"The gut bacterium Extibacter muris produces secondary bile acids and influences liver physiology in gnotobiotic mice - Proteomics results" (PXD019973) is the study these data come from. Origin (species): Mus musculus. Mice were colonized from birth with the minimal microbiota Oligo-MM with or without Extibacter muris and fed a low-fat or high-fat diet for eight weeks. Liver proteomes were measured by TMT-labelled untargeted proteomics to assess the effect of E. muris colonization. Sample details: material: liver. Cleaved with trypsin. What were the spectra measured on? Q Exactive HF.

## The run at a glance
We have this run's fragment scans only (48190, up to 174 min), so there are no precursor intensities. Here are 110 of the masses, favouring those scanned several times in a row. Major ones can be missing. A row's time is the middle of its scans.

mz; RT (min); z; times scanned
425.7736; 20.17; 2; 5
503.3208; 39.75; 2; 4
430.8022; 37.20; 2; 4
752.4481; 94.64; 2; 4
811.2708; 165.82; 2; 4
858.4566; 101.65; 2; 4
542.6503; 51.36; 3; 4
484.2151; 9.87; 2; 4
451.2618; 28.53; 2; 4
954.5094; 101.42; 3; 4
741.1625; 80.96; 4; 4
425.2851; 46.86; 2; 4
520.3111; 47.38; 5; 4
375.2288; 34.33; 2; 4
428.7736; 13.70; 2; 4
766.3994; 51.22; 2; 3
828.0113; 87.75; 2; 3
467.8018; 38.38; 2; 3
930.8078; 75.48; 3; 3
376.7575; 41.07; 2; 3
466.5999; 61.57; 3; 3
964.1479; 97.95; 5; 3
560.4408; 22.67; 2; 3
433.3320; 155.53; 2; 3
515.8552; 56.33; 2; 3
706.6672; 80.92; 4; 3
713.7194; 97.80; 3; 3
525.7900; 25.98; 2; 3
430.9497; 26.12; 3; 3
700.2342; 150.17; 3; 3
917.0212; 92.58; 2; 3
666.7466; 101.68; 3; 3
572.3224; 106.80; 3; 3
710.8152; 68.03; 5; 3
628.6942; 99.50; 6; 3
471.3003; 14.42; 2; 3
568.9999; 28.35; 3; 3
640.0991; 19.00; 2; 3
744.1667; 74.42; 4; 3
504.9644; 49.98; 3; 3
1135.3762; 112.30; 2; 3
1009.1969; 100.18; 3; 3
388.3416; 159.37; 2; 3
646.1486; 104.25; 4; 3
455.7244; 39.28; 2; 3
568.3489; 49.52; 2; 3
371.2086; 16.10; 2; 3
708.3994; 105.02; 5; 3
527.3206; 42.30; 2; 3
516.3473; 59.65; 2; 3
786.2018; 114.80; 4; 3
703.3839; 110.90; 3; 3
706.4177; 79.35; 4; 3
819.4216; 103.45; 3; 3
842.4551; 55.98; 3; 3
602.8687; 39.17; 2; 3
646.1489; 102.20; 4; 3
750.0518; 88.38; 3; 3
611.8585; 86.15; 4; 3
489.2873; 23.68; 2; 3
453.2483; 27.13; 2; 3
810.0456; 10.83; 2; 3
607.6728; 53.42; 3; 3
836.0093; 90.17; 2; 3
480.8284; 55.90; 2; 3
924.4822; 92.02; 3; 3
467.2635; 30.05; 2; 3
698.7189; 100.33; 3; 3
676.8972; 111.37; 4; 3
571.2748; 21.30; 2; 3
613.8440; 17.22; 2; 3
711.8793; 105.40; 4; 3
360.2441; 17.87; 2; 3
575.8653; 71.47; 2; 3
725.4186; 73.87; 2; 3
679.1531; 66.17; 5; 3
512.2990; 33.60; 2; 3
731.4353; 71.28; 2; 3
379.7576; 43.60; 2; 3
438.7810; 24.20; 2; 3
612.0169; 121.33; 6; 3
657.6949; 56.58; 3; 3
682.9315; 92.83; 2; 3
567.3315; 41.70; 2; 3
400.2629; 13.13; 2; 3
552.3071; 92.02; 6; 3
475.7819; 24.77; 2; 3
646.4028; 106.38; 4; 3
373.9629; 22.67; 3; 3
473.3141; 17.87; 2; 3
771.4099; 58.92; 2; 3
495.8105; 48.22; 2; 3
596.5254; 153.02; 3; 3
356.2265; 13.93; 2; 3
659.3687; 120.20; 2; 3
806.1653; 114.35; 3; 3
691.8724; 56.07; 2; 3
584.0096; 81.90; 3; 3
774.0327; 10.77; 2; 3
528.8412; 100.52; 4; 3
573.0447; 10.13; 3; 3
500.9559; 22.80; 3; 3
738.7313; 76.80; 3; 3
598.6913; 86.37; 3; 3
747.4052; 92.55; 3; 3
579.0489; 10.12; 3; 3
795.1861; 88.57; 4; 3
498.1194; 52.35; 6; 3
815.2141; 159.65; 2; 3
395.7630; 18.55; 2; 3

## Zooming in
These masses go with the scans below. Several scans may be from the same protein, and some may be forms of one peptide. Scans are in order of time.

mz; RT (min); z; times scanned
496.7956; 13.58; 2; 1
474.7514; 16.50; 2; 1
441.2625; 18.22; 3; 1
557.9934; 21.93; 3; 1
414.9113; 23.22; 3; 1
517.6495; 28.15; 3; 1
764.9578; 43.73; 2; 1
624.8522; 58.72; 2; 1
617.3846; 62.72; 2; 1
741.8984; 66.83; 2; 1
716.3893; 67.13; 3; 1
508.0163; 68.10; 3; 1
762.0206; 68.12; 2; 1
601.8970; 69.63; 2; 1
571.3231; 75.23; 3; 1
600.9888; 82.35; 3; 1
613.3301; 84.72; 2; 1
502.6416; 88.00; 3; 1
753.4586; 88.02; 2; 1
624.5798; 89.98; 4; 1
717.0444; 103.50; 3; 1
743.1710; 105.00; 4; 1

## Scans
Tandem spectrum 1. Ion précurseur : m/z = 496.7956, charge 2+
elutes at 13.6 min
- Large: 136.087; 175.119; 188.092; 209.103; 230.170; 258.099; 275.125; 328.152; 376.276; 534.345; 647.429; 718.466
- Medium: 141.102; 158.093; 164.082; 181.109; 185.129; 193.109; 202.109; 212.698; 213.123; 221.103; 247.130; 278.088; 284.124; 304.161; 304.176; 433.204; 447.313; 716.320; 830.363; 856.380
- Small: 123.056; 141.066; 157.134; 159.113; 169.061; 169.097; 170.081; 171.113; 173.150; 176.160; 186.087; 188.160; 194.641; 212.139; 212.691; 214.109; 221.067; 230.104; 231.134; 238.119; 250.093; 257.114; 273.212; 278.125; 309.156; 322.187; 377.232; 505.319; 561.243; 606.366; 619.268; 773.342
Candidates: {"HHAISAK[+229.1629]": 0.98}
Assignments: 230.170 is intact tag, 247.130 is a2, 257.114 is b2-H2O, 275.125 is b2, 322.187 is int(HAI), 328.152 is b3-H2O, 376.276 is y1, 447.313 is y2, 534.345 is y3, 647.429 is y4, 718.466 is y5

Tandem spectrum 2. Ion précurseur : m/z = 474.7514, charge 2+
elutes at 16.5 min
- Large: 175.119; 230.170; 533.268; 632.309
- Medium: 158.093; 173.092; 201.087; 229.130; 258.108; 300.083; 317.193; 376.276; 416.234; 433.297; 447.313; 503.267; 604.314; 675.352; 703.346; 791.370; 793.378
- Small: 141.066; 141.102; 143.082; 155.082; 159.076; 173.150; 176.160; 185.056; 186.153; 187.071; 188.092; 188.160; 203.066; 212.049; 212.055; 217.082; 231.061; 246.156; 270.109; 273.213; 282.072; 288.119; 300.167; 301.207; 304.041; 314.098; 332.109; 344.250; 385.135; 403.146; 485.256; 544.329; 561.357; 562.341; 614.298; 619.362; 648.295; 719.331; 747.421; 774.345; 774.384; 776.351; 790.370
Candidates: {"[+229.1629]-ADSEAAR": 0.99}
Assignments: 143.082 is int(AA), 158.093 is y1-NH3, 173.092 is int(EA-CO), 175.119 is y1, 185.056 is int(DS-H2O), 201.087 is int(EA), 203.066 is int(DS), 217.082 is int(SE), 229.130 is y2-NH3, 230.170 is intact tag, 246.156 is y2, 270.109 is int(SEA-H2O), 273.213 is a1, 288.119 is int(SEA), 300.167 is y3-NH3, 301.207 is b1, 314.098 is int(DSE-H2O), 317.193 is y3, 332.109 is int(DSE), 403.146 is int(DSEA), 416.234 is b2, 485.256 is b3-H2O, 503.267 is b3, 533.268 is y5, 604.314 is a4, 614.298 is b4-H2O, 632.309 is b4, 648.295 is y6, 675.352 is a5, 703.346 is b5, 774.384 is b6

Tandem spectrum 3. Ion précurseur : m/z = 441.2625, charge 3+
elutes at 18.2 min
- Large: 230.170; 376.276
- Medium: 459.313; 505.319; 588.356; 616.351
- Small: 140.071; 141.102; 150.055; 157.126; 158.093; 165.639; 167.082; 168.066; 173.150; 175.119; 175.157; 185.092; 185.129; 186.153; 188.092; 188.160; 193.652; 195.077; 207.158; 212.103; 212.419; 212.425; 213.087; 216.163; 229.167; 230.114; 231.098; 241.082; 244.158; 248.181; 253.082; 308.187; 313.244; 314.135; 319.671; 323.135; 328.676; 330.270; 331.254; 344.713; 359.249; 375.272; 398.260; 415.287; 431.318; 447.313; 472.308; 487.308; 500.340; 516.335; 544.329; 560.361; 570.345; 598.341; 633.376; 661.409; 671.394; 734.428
Candidates: {"K[+229.1629]TETQEK[+229.1629]": 0.80, "[+229.1629]-KTETQEK[+229.1629]": 0.05, "none of these": 0.15}
The fragments leave the site open.
Assignments (top candidate): 212.103 is int(TQ-H2O), 213.087 is int(TE-H2O), 230.114 is int(TQ), 230.170 is intact tag, 231.098 is int(TE), 244.158 is y2-H2O^2+, 308.187 is y3-H2O^2+, 330.270 is a1, 359.249 is y1-NH3, 376.276 is y1, 431.318 is a2, 459.313 is b2, 487.308 is y2-H2O, 505.319 is y2, 560.361 is a3, 570.345 is b3-H2O, 588.356 is b3, 616.351 is y3-NH3, 633.376 is y3, 671.394 is b4-H2O, 734.428 is y4

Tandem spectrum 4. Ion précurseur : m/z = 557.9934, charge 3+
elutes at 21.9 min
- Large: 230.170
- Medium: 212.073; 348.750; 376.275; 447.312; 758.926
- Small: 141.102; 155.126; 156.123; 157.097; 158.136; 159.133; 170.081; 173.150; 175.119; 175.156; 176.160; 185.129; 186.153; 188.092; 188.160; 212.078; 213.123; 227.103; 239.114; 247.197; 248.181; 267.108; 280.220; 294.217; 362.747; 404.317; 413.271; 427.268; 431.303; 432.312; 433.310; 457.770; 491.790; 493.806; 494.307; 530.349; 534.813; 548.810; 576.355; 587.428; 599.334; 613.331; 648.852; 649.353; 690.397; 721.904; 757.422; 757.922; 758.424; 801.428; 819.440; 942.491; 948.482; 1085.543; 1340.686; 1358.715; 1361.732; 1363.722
Candidates: {"[+229.1629]-K[+229.1629]HEENEAK[+229.1629]": 0.99}
Assignments: 230.170 is intact tag, 294.217 is b1^2+, 362.747 is b2^2+, 376.275 is y1, 427.268 is b3^2+, 447.312 is y2, 491.790 is b4^2+, 548.810 is b5^2+, 576.355 is y3, 587.428 is b1, 613.331 is b6^2+, 648.852 is b7^2+, 649.353 is b7^2+ isotope, 690.397 is y4, 801.428 is y5-H2O, 819.440 is y5, 948.482 is y6, 1085.543 is y7

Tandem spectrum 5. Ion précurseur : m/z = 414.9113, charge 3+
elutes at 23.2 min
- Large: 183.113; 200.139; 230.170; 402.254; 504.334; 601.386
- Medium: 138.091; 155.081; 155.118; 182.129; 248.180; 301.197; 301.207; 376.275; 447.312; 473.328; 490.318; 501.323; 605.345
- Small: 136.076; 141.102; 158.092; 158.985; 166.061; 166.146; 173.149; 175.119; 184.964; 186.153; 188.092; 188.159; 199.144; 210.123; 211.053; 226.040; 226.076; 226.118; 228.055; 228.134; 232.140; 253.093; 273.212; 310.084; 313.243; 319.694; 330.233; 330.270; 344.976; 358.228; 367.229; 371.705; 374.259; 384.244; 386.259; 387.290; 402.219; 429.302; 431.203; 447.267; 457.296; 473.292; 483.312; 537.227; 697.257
Candidates: {"[+229.1629]-ATVHDNK[+229.1629]": 0.99}
Assignments: 230.170 is intact tag, 273.212 is a1, 301.207 is b1, 319.694 is b4^2+, 371.705 is y4^2+, 374.259 is a2, 376.275 is y1, 384.244 is b2-H2O, 402.254 is b2, 473.292 is y2-NH3, 473.328 is a3, 483.312 is b3-H2O, 490.318 is y2, 501.323 is b3, 605.345 is y3

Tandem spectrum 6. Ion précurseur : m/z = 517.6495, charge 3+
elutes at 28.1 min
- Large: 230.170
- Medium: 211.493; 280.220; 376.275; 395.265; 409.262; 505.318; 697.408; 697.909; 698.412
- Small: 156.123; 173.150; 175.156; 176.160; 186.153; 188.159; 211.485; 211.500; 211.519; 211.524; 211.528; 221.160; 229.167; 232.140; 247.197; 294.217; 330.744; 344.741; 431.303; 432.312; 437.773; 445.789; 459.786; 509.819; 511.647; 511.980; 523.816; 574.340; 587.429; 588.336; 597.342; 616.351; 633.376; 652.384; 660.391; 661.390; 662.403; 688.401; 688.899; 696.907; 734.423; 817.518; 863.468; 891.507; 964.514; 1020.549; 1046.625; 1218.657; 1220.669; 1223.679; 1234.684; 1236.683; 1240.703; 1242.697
Candidates: {"[+229.1629]-K[+229.1629]TETQEK[+229.1629]": 0.99}
Assignments: 230.170 is intact tag, 294.217 is b1^2+, 344.741 is b2^2+, 376.275 is y1, 409.262 is b3^2+, 459.786 is b4^2+, 505.318 is y2, 511.647 is parent-H2O^3+, 511.980 is parent-H2O^3+ isotope, 523.816 is b5^2+, 587.429 is b1, 588.336 is b6^2+, 616.351 is y3-NH3, 633.376 is y3, 734.423 is y4, 817.518 is b3, 863.468 is y5, 964.514 is y6, 1046.625 is b5

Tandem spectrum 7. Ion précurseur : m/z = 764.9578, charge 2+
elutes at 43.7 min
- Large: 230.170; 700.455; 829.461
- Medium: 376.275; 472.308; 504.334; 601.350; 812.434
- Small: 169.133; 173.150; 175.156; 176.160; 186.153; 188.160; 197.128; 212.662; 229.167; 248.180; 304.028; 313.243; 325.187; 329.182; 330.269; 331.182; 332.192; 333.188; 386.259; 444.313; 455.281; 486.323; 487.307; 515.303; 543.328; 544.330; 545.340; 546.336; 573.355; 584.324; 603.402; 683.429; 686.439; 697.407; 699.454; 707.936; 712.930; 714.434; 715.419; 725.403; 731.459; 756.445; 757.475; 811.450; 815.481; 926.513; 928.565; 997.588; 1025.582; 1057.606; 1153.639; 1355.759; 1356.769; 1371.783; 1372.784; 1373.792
Candidates: no peptide assigned

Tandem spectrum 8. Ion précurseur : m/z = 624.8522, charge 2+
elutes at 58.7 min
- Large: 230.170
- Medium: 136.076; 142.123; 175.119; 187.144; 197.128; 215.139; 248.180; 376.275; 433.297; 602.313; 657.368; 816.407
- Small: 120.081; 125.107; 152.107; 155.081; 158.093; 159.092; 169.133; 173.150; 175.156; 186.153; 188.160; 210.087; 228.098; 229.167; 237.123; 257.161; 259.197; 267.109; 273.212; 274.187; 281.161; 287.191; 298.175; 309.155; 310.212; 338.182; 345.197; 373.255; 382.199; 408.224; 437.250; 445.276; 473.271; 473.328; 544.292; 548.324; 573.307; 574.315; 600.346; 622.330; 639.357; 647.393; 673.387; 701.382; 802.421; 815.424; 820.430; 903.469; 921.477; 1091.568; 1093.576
Candidates: {"[+229.1629]-GWEVDGK[+229.1629]": 0.99}
Assignments: 159.092 is Imm-W, 230.170 is intact tag, 259.197 is a1, 287.191 is b1, 376.275 is y1, 433.297 is y2, 445.276 is a2, 473.271 is b2, 548.324 is y3, 574.315 is a3, 602.313 is b3, 647.393 is y4, 673.387 is a4, 701.382 is b4, 816.407 is b5

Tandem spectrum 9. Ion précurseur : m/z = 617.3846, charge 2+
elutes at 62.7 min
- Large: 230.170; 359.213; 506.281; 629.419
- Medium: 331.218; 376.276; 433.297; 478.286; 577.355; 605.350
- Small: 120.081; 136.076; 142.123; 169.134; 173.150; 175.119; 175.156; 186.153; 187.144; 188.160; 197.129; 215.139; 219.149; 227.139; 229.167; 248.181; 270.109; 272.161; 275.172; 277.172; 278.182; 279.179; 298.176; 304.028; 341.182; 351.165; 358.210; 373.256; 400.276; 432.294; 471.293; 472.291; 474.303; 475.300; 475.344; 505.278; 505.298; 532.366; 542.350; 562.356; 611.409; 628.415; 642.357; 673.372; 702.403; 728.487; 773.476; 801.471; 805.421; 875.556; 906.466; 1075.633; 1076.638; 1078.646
Candidates: {"[+229.1629]-EFVPVGK[+229.1629]": 0.99}
Assignments: 120.081 is Imm-F, 169.134 is int(VP-CO), 197.129 is int(VP), 230.170 is intact tag, 331.218 is a1, 359.213 is b1, 376.276 is y1, 433.297 is y2, 478.286 is a2, 506.281 is b2, 532.366 is y3, 577.355 is a3, 605.350 is b3, 611.409 is y4-H2O, 629.419 is y4, 702.403 is b4, 728.487 is y5, 773.476 is a5, 801.471 is b5, 875.556 is y6

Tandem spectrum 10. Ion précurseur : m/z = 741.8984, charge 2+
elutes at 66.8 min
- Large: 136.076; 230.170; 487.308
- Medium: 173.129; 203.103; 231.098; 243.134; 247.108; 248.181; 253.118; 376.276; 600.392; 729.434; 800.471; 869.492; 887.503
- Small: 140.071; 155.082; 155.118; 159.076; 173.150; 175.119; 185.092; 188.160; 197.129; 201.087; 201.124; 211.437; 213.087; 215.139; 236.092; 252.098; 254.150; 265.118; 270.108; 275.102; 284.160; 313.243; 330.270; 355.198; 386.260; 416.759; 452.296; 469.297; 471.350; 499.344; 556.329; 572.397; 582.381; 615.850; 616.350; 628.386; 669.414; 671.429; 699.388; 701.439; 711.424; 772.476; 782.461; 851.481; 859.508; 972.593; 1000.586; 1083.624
Candidates: {"EK[+229.1629]LEASITEYA": 0.99}
Assignments: 136.076 is Imm-Y, 159.076 is int(AS), 173.129 is int(SI-CO), 197.129 is int(IT-H2O), 201.087 is int(EA), 201.124 is int(SI), 203.103 is int(TE-CO), 213.087 is int(TE-H2O), 215.139 is int(IT), 230.170 is intact tag, 231.098 is int(TE), 243.134 is int(LE), 253.118 is y2, 469.297 is b2-H2O, 471.350 is int(K[+229.1629]L), 487.308 is b2, 572.397 is a3, 582.381 is b3-H2O, 600.392 is b3, 671.429 is int(K[+229.1629]LEA), 701.439 is a4, 711.424 is b4-H2O, 729.434 is b4, 772.476 is a5, 782.461 is b5-H2O, 800.471 is b5, 859.508 is a6, 869.492 is b6-H2O, 887.503 is b6, 972.593 is a7, 1000.586 is b7, 1083.624 is b8-H2O

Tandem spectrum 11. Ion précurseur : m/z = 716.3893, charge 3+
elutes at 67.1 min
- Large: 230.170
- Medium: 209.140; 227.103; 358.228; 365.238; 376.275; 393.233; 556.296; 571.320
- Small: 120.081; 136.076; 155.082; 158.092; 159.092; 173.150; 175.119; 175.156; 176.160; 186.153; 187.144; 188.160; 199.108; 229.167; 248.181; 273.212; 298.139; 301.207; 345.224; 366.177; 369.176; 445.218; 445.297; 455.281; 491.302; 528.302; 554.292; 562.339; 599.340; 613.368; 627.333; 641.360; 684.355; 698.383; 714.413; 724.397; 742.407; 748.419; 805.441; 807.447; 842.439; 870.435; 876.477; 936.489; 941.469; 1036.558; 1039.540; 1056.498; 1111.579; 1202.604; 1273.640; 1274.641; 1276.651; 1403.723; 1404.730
Candidates: {"[+229.1629]-YYAGWADK[+229.1629]YHGK[+229.1629] via the M+1 peak": 0.90}
Assignments: 136.076 is Imm-Y, 159.092 is Imm-W, 230.170 is intact tag, 365.238 is a1, 376.275 is y1, 393.233 is b1, 528.302 is a2, 556.296 is b2, 599.340 is a3, 627.333 is b3, 684.355 is b4, 698.383 is b8-H2O^2+, 842.439 is a5, 870.435 is b5, 941.469 is b6, 1056.498 is b7

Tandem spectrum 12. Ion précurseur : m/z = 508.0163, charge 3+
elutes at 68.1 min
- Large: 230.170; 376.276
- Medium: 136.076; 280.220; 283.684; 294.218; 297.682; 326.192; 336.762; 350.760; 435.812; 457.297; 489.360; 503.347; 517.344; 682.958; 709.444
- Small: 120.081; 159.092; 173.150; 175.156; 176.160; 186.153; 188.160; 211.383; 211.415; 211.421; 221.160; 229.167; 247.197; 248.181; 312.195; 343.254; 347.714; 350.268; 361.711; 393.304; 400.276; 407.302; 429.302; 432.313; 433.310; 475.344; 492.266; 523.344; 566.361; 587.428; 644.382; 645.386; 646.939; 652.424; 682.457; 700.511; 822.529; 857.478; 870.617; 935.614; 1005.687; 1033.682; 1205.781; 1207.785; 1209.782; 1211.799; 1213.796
Candidates: {"[+229.1629]-K[+229.1629]ILGYIK[+229.1629]": 0.99}
Assignments: 136.076 is Imm-Y, 230.170 is intact tag, 294.218 is b1^2+, 350.760 is b2^2+, 376.276 is y1, 407.302 is b3^2+, 435.812 is b4^2+, 489.360 is y2, 517.344 is b5^2+, 587.428 is b1, 652.424 is y3, 700.511 is b2, 709.444 is y4, 822.529 is y5, 870.617 is b4, 935.614 is y6, 1005.687 is a5, 1033.682 is b5

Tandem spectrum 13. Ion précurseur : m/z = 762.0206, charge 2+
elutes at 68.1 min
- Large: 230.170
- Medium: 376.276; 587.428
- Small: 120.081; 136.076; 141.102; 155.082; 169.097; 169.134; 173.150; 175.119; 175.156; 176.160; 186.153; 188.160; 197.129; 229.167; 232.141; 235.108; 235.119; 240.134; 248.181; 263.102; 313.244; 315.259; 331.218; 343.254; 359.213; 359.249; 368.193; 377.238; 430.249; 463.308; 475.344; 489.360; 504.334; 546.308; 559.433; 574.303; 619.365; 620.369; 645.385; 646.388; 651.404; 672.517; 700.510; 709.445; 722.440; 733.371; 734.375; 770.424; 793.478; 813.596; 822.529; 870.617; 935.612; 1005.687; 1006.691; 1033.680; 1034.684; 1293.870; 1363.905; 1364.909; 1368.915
Candidates: {"[+229.1629]-K[+229.1629]ILGYIK[+229.1629] via the M+1 peak": 0.99}
Assignments: 136.076 is Imm-Y, 230.170 is intact tag, 359.249 is y1-NH3, 376.276 is y1, 489.360 is y2, 559.433 is a1, 587.428 is b1, 672.517 is a2, 700.510 is b2, 709.445 is y4, 813.596 is b3, 822.529 is y5, 870.617 is b4, 935.612 is y6, 1005.687 is a5, 1006.691 is a5 isotope, 1033.680 is b5, 1034.684 is b5 isotope

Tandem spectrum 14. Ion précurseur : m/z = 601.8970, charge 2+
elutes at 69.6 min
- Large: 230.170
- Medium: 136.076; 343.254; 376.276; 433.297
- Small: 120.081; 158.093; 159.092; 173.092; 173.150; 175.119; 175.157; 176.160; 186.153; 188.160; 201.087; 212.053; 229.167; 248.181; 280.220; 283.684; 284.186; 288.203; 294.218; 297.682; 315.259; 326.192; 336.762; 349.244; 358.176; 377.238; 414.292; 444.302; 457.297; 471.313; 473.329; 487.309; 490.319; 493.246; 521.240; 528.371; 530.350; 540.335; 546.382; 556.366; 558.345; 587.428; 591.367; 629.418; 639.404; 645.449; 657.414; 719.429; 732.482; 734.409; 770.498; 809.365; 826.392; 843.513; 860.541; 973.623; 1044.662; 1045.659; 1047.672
Candidates: {"[+229.1629]-LQSVLGK[+229.1629]": 0.99}
Assignments: 230.170 is intact tag, 315.259 is a1, 343.254 is b1, 376.276 is y1, 433.297 is y2, 471.313 is b2, 528.371 is y3-H2O, 530.350 is a3, 540.335 is b3-H2O, 546.382 is y3, 558.345 is b3, 629.418 is a4, 639.404 is b4-H2O, 645.449 is y4, 657.414 is b4, 732.482 is y5, 770.498 is b5, 843.513 is y6-NH3, 860.541 is y6

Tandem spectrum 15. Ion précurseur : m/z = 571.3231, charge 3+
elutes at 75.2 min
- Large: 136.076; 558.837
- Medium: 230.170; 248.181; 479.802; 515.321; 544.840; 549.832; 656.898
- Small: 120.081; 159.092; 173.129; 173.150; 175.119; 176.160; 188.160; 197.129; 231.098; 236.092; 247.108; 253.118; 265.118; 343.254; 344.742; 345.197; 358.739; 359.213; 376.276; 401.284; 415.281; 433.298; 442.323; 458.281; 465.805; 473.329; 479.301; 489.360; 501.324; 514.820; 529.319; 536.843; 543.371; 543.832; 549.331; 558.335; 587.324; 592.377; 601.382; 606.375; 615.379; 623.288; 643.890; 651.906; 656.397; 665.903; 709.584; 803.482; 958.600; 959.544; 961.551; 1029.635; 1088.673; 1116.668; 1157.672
Relative to scan 10, the neutral mass is about 229.17 Da heavier. Shared peaks include that scan's y2. Moved by the same mass: scan 10's b4 to 958.600, b5 to 1029.635, b6 to 1116.668.
Candidates: {"[+229.1629]-EK[+229.1629]LEASITEYA": 0.99}
Assignments: 136.076 is Imm-Y, 230.170 is intact tag, 231.098 is int(TE), 253.118 is y2, 358.739 is b2^2+, 359.213 is b1, 415.281 is b3^2+, 479.802 is b4^2+, 515.321 is b5^2+, 549.832 is b6-H2O^2+, 558.837 is b6^2+, 606.375 is b7-H2O^2+, 615.379 is b7^2+, 656.898 is b8-H2O^2+, 665.903 is b8^2+, 958.600 is b4, 1029.635 is b5, 1088.673 is a6, 1116.668 is b6

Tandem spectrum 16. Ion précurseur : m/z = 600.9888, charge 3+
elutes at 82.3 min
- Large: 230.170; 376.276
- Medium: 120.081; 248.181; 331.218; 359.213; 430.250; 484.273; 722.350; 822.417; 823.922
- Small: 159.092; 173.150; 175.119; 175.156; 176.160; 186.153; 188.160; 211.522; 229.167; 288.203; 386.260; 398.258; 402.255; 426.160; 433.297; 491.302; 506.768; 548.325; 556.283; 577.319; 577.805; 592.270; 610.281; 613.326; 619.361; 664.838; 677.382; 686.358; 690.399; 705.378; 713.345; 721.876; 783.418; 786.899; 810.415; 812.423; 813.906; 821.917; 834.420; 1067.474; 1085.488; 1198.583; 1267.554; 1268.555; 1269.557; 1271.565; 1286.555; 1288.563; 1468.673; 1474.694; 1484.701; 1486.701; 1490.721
Candidates: unknown

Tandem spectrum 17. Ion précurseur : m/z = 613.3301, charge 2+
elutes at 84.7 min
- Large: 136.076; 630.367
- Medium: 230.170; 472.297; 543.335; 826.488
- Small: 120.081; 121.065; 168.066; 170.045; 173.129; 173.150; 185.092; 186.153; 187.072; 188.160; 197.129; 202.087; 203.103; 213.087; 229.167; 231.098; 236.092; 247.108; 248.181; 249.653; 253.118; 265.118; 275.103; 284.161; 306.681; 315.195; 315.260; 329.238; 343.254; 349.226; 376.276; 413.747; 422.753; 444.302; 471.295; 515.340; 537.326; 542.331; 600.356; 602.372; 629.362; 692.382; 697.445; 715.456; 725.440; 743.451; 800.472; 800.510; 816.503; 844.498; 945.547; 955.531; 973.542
Compared with scan 10, the neutral mass is about 257.14 Da lighter. The peaks in common include scan 10's y2. Moved by the same mass: that scan's b3 to 343.254 (b1 here), b4 to 472.297 (b2 here), b5 to 543.335 (b3 here), b6 to 630.367 (b4 here), b7 to 743.451 (b5 here).
Candidates: {"[+229.1629]-LEASITEYA": 0.99}
Assignments: 136.076 is Imm-Y, 203.103 is int(TE-CO), 213.087 is int(TE-H2O), 230.170 is intact tag, 231.098 is int(TE), 253.118 is y2, 315.260 is a1, 343.254 is b1, 444.302 is a2, 472.297 is b2, 515.340 is a3, 543.335 is b3, 602.372 is a4, 630.367 is b4, 715.456 is a5, 725.440 is b5-H2O, 743.451 is b5, 816.503 is a6, 826.488 is b6-H2O, 844.498 is b6, 945.547 is a7, 955.531 is b7-H2O, 973.542 is b7

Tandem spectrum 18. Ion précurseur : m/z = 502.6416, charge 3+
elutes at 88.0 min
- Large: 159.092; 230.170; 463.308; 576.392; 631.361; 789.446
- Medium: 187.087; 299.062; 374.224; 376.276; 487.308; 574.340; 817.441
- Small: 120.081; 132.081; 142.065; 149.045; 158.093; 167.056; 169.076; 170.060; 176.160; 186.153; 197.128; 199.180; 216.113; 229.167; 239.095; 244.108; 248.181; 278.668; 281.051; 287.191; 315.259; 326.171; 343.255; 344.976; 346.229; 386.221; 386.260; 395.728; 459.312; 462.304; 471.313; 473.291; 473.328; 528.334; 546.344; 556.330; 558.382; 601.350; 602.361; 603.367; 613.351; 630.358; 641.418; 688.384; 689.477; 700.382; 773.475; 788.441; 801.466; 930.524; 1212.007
Candidates: {"[+229.1629]-GSLSGWILSK[+229.1629]": 0.99}
Assignments: 159.092 is Imm-W, 216.113 is int(GW-CO), 230.170 is intact tag, 244.108 is int(GW), 287.191 is b1, 346.229 is a2, 374.224 is b2, 376.276 is y1, 459.312 is a3, 463.308 is y2, 487.308 is b3, 546.344 is a4, 556.330 is b4-H2O, 558.382 is y3-H2O, 574.340 is b4, 576.392 is y3, 603.367 is a5, 613.351 is b5-H2O, 631.361 is b5, 689.477 is y4, 789.446 is a6, 817.441 is b6, 930.524 is b7

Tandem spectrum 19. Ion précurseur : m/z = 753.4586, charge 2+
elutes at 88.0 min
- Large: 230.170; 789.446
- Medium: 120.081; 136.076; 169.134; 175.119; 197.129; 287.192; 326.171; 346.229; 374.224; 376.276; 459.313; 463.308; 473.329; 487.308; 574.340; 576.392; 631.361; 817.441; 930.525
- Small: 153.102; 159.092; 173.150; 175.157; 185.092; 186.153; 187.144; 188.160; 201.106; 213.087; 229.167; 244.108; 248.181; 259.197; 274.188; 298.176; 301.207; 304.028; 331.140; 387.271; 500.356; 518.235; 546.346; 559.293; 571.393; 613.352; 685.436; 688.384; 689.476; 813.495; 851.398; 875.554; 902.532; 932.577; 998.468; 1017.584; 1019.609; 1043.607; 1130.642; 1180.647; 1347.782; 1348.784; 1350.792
Same neutral mass as scan 18, in a different charge state and at about the same time. Recurring here: scan 18's b4, b5, b6, b7, y1, y2, y3 and y4.
Candidates: {"[+229.1629]-GSLSGWILSK[+229.1629]": 0.99}
Assignments: 159.092 is Imm-W, 230.170 is intact tag, 244.108 is int(GW), 259.197 is a1, 287.192 is b1, 331.140 is int(SGW), 346.229 is a2, 374.224 is b2, 376.276 is y1, 459.313 is a3, 463.308 is y2, 487.308 is b3, 546.346 is a4, 574.340 is b4, 576.392 is y3, 613.352 is b5-H2O, 631.361 is b5, 689.476 is y4, 789.446 is a6, 817.441 is b6, 875.554 is y5, 902.532 is a7, 930.525 is b7, 932.577 is y6, 1019.609 is y7, 1043.607 is b8, 1130.642 is b9

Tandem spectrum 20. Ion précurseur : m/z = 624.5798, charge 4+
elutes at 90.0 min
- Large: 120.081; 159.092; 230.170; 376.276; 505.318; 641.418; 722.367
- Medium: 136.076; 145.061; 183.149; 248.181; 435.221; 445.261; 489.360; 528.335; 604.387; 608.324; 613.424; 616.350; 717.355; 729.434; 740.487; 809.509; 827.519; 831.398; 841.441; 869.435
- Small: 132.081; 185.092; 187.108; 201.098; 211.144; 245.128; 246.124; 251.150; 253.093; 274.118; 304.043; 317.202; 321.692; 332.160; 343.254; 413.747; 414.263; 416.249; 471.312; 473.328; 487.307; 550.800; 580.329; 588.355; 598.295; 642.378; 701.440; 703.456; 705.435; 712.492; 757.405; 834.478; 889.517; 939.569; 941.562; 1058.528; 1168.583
Candidates: {"[+229.1629]-WWDNLNHLSPFVDHEK[+229.1629]": 0.99}
Assignments: 120.081 is Imm-F, 159.092 is Imm-W, 230.170 is intact tag, 321.692 is y3^2+, 332.160 is int(SPF), 376.276 is y1, 416.249 is b1, 487.307 is y2-H2O, 505.318 is y2, 550.800 is y7^2+, 598.295 is b7^2+, 642.378 is y3, 717.355 is b3, 757.405 is y4, 831.398 is b4, 1058.528 is b6
Looks chimeric with: [+229.1629]-SQYNFIADVVEK[+229.1629]/3 at m/z 624.35, with 445.261 is b2, 604.387 is y3, 608.324 is b3, 703.456 is y4, 722.367 is b4, 869.435 is b5, 889.517 is y6, 1168.583 is b8

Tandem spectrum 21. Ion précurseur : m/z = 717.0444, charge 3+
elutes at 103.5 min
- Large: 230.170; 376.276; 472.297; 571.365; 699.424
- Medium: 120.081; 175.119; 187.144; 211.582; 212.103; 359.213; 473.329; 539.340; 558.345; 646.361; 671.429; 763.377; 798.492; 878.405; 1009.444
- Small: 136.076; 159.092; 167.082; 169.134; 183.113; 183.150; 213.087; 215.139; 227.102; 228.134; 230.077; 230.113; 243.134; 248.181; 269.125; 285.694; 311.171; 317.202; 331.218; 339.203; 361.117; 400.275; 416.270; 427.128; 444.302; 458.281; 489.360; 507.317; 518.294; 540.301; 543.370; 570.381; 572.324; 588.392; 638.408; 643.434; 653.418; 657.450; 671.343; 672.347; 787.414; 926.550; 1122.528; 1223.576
Candidates: {"[+229.1629]-ELVQVQTLMDNMTLER": 0.99}
Assignments: 175.119 is y1, 187.144 is int(TL-CO), 212.103 is int(QT-H2O), 215.139 is int(TL), 228.134 is int(VQ), 230.077 is int(DN), 230.113 is int(QT), 230.170 is intact tag, 243.134 is int(LE), 331.218 is a1, 359.213 is b1, 361.117 is int(MDN), 444.302 is a2, 472.297 is b2, 518.294 is y4, 543.370 is a3, 571.365 is b3, 671.429 is a4, 699.424 is b4, 763.377 is y6, 798.492 is b5, 878.405 is y7, 926.550 is b6, 1009.444 is y8, 1122.528 is y9, 1223.576 is y10

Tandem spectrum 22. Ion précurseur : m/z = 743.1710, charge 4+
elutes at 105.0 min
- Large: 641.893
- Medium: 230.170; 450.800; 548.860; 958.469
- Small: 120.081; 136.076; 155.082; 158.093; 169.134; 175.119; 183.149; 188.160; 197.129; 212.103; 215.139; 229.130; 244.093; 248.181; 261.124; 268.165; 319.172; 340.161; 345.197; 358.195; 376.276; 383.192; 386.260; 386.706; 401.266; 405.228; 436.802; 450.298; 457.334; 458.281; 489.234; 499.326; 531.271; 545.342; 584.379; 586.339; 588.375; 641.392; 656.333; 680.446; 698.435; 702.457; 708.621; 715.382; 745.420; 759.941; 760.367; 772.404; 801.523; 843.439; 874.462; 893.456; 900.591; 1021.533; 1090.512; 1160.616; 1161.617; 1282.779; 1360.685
Candidates: {"[+229.1629]-DK[+229.1629]VVPVADIITPNQFEAELLSGR": 0.99}
Assignments: 120.081 is Imm-F, 158.093 is y1-NH3, 169.134 is int(VP-CO), 175.119 is y1, 197.129 is int(VP), 212.103 is int(PN), 215.139 is int(IT), 230.170 is intact tag, 268.165 is int(PVA), 319.172 is y3, 340.161 is int(PNQ), 345.197 is b1, 383.192 is int(PVAD), 401.266 is b3^2+, 450.800 is b4^2+, 457.334 is int(K[+229.1629]V), 499.326 is b5^2+, 545.342 is y5, 548.860 is b6^2+, 584.379 is b7^2+, 641.893 is b8^2+, 698.435 is b9^2+, 702.457 is b2, 745.420 is y7, 801.523 is b3, 874.462 is y8, 893.456 is y16-NH3^2+, 900.591 is b4, 1021.533 is y9, 1282.779 is b8, 1360.685 is y12

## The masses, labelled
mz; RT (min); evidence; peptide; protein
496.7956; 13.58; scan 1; HHAISAK[+229.1629]; Canx
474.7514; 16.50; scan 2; [+229.1629]-ADSEAAR; Stbd1
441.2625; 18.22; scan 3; K[+229.1629]TETQEK[+229.1629] (site uncertain); Tmsb4x (or a close relative)
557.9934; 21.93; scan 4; [+229.1629]-K[+229.1629]HEENEAK[+229.1629]; Eea1
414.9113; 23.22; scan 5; [+229.1629]-ATVHDNK[+229.1629]; Flnb
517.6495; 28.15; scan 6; [+229.1629]-K[+229.1629]TETQEK[+229.1629]; Tmsb4x (or a close relative)
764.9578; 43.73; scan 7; unknown; -
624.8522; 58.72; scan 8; [+229.1629]-GWEVDGK[+229.1629]; Stbd1
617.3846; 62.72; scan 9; [+229.1629]-EFVPVGK[+229.1629]; Stbd1
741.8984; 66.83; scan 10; EK[+229.1629]LEASITEYA; Txn
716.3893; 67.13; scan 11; [+229.1629]-YYAGWADK[+229.1629]YHGK[+229.1629] via the M+1 peak; Aldh2
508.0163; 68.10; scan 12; [+229.1629]-K[+229.1629]ILGYIK[+229.1629]; Aldh2 (or a close relative)
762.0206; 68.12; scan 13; [+229.1629]-K[+229.1629]ILGYIK[+229.1629] via the M+1 peak; Aldh2 (or a close relative)
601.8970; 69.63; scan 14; [+229.1629]-LQSVLGK[+229.1629]; Dctn2
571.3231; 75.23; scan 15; [+229.1629]-EK[+229.1629]LEASITEYA; Txn
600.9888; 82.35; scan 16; unknown; -
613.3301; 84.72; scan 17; [+229.1629]-LEASITEYA; Txn
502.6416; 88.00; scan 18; [+229.1629]-GSLSGWILSK[+229.1629]; Canx
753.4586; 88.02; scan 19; [+229.1629]-GSLSGWILSK[+229.1629]; Canx
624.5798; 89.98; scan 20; [+229.1629]-WWDNLNHLSPFVDHEK[+229.1629]; Idi1
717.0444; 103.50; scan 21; [+229.1629]-ELVQVQTLMDNMTLER; Eea1
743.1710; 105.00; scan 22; [+229.1629]-DK[+229.1629]VVPVADIITPNQFEAELLSGR; Pdxk

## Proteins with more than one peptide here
- Scans 1, 18 and 19: 2 peptides of Calnexin (Canx, P35564). These scans cover residues 79-88 and 129-135 of its 591 residues.
- Scans 2, 8 and 9: 3 peptides of Starch-binding domain-containing protein 1 (Stbd1, Q8C7E7). These scans cover residues 114-120, 128-134 and 229-235 of its 338 residues.
- Scans 4 and 21: 2 peptides of Early endosome antigen 1 (Eea1, Q8BL66). These scans cover residues 229-244 and 1231-1238 of its 1411 residues.
- Scans 10, 15 and 17: 2 peptides of Thioredoxin (Txn, P10639). These scans cover residues 95-105 of its 105 residues.
- Scans 11, 12 and 13: 2 peptides of Aldehyde dehydrogenase, mitochondrial (Aldh2, P47738). These scans cover residues 150-161 and 371-377 of its 519 residues. 1 of the peptides could also come from a close relative.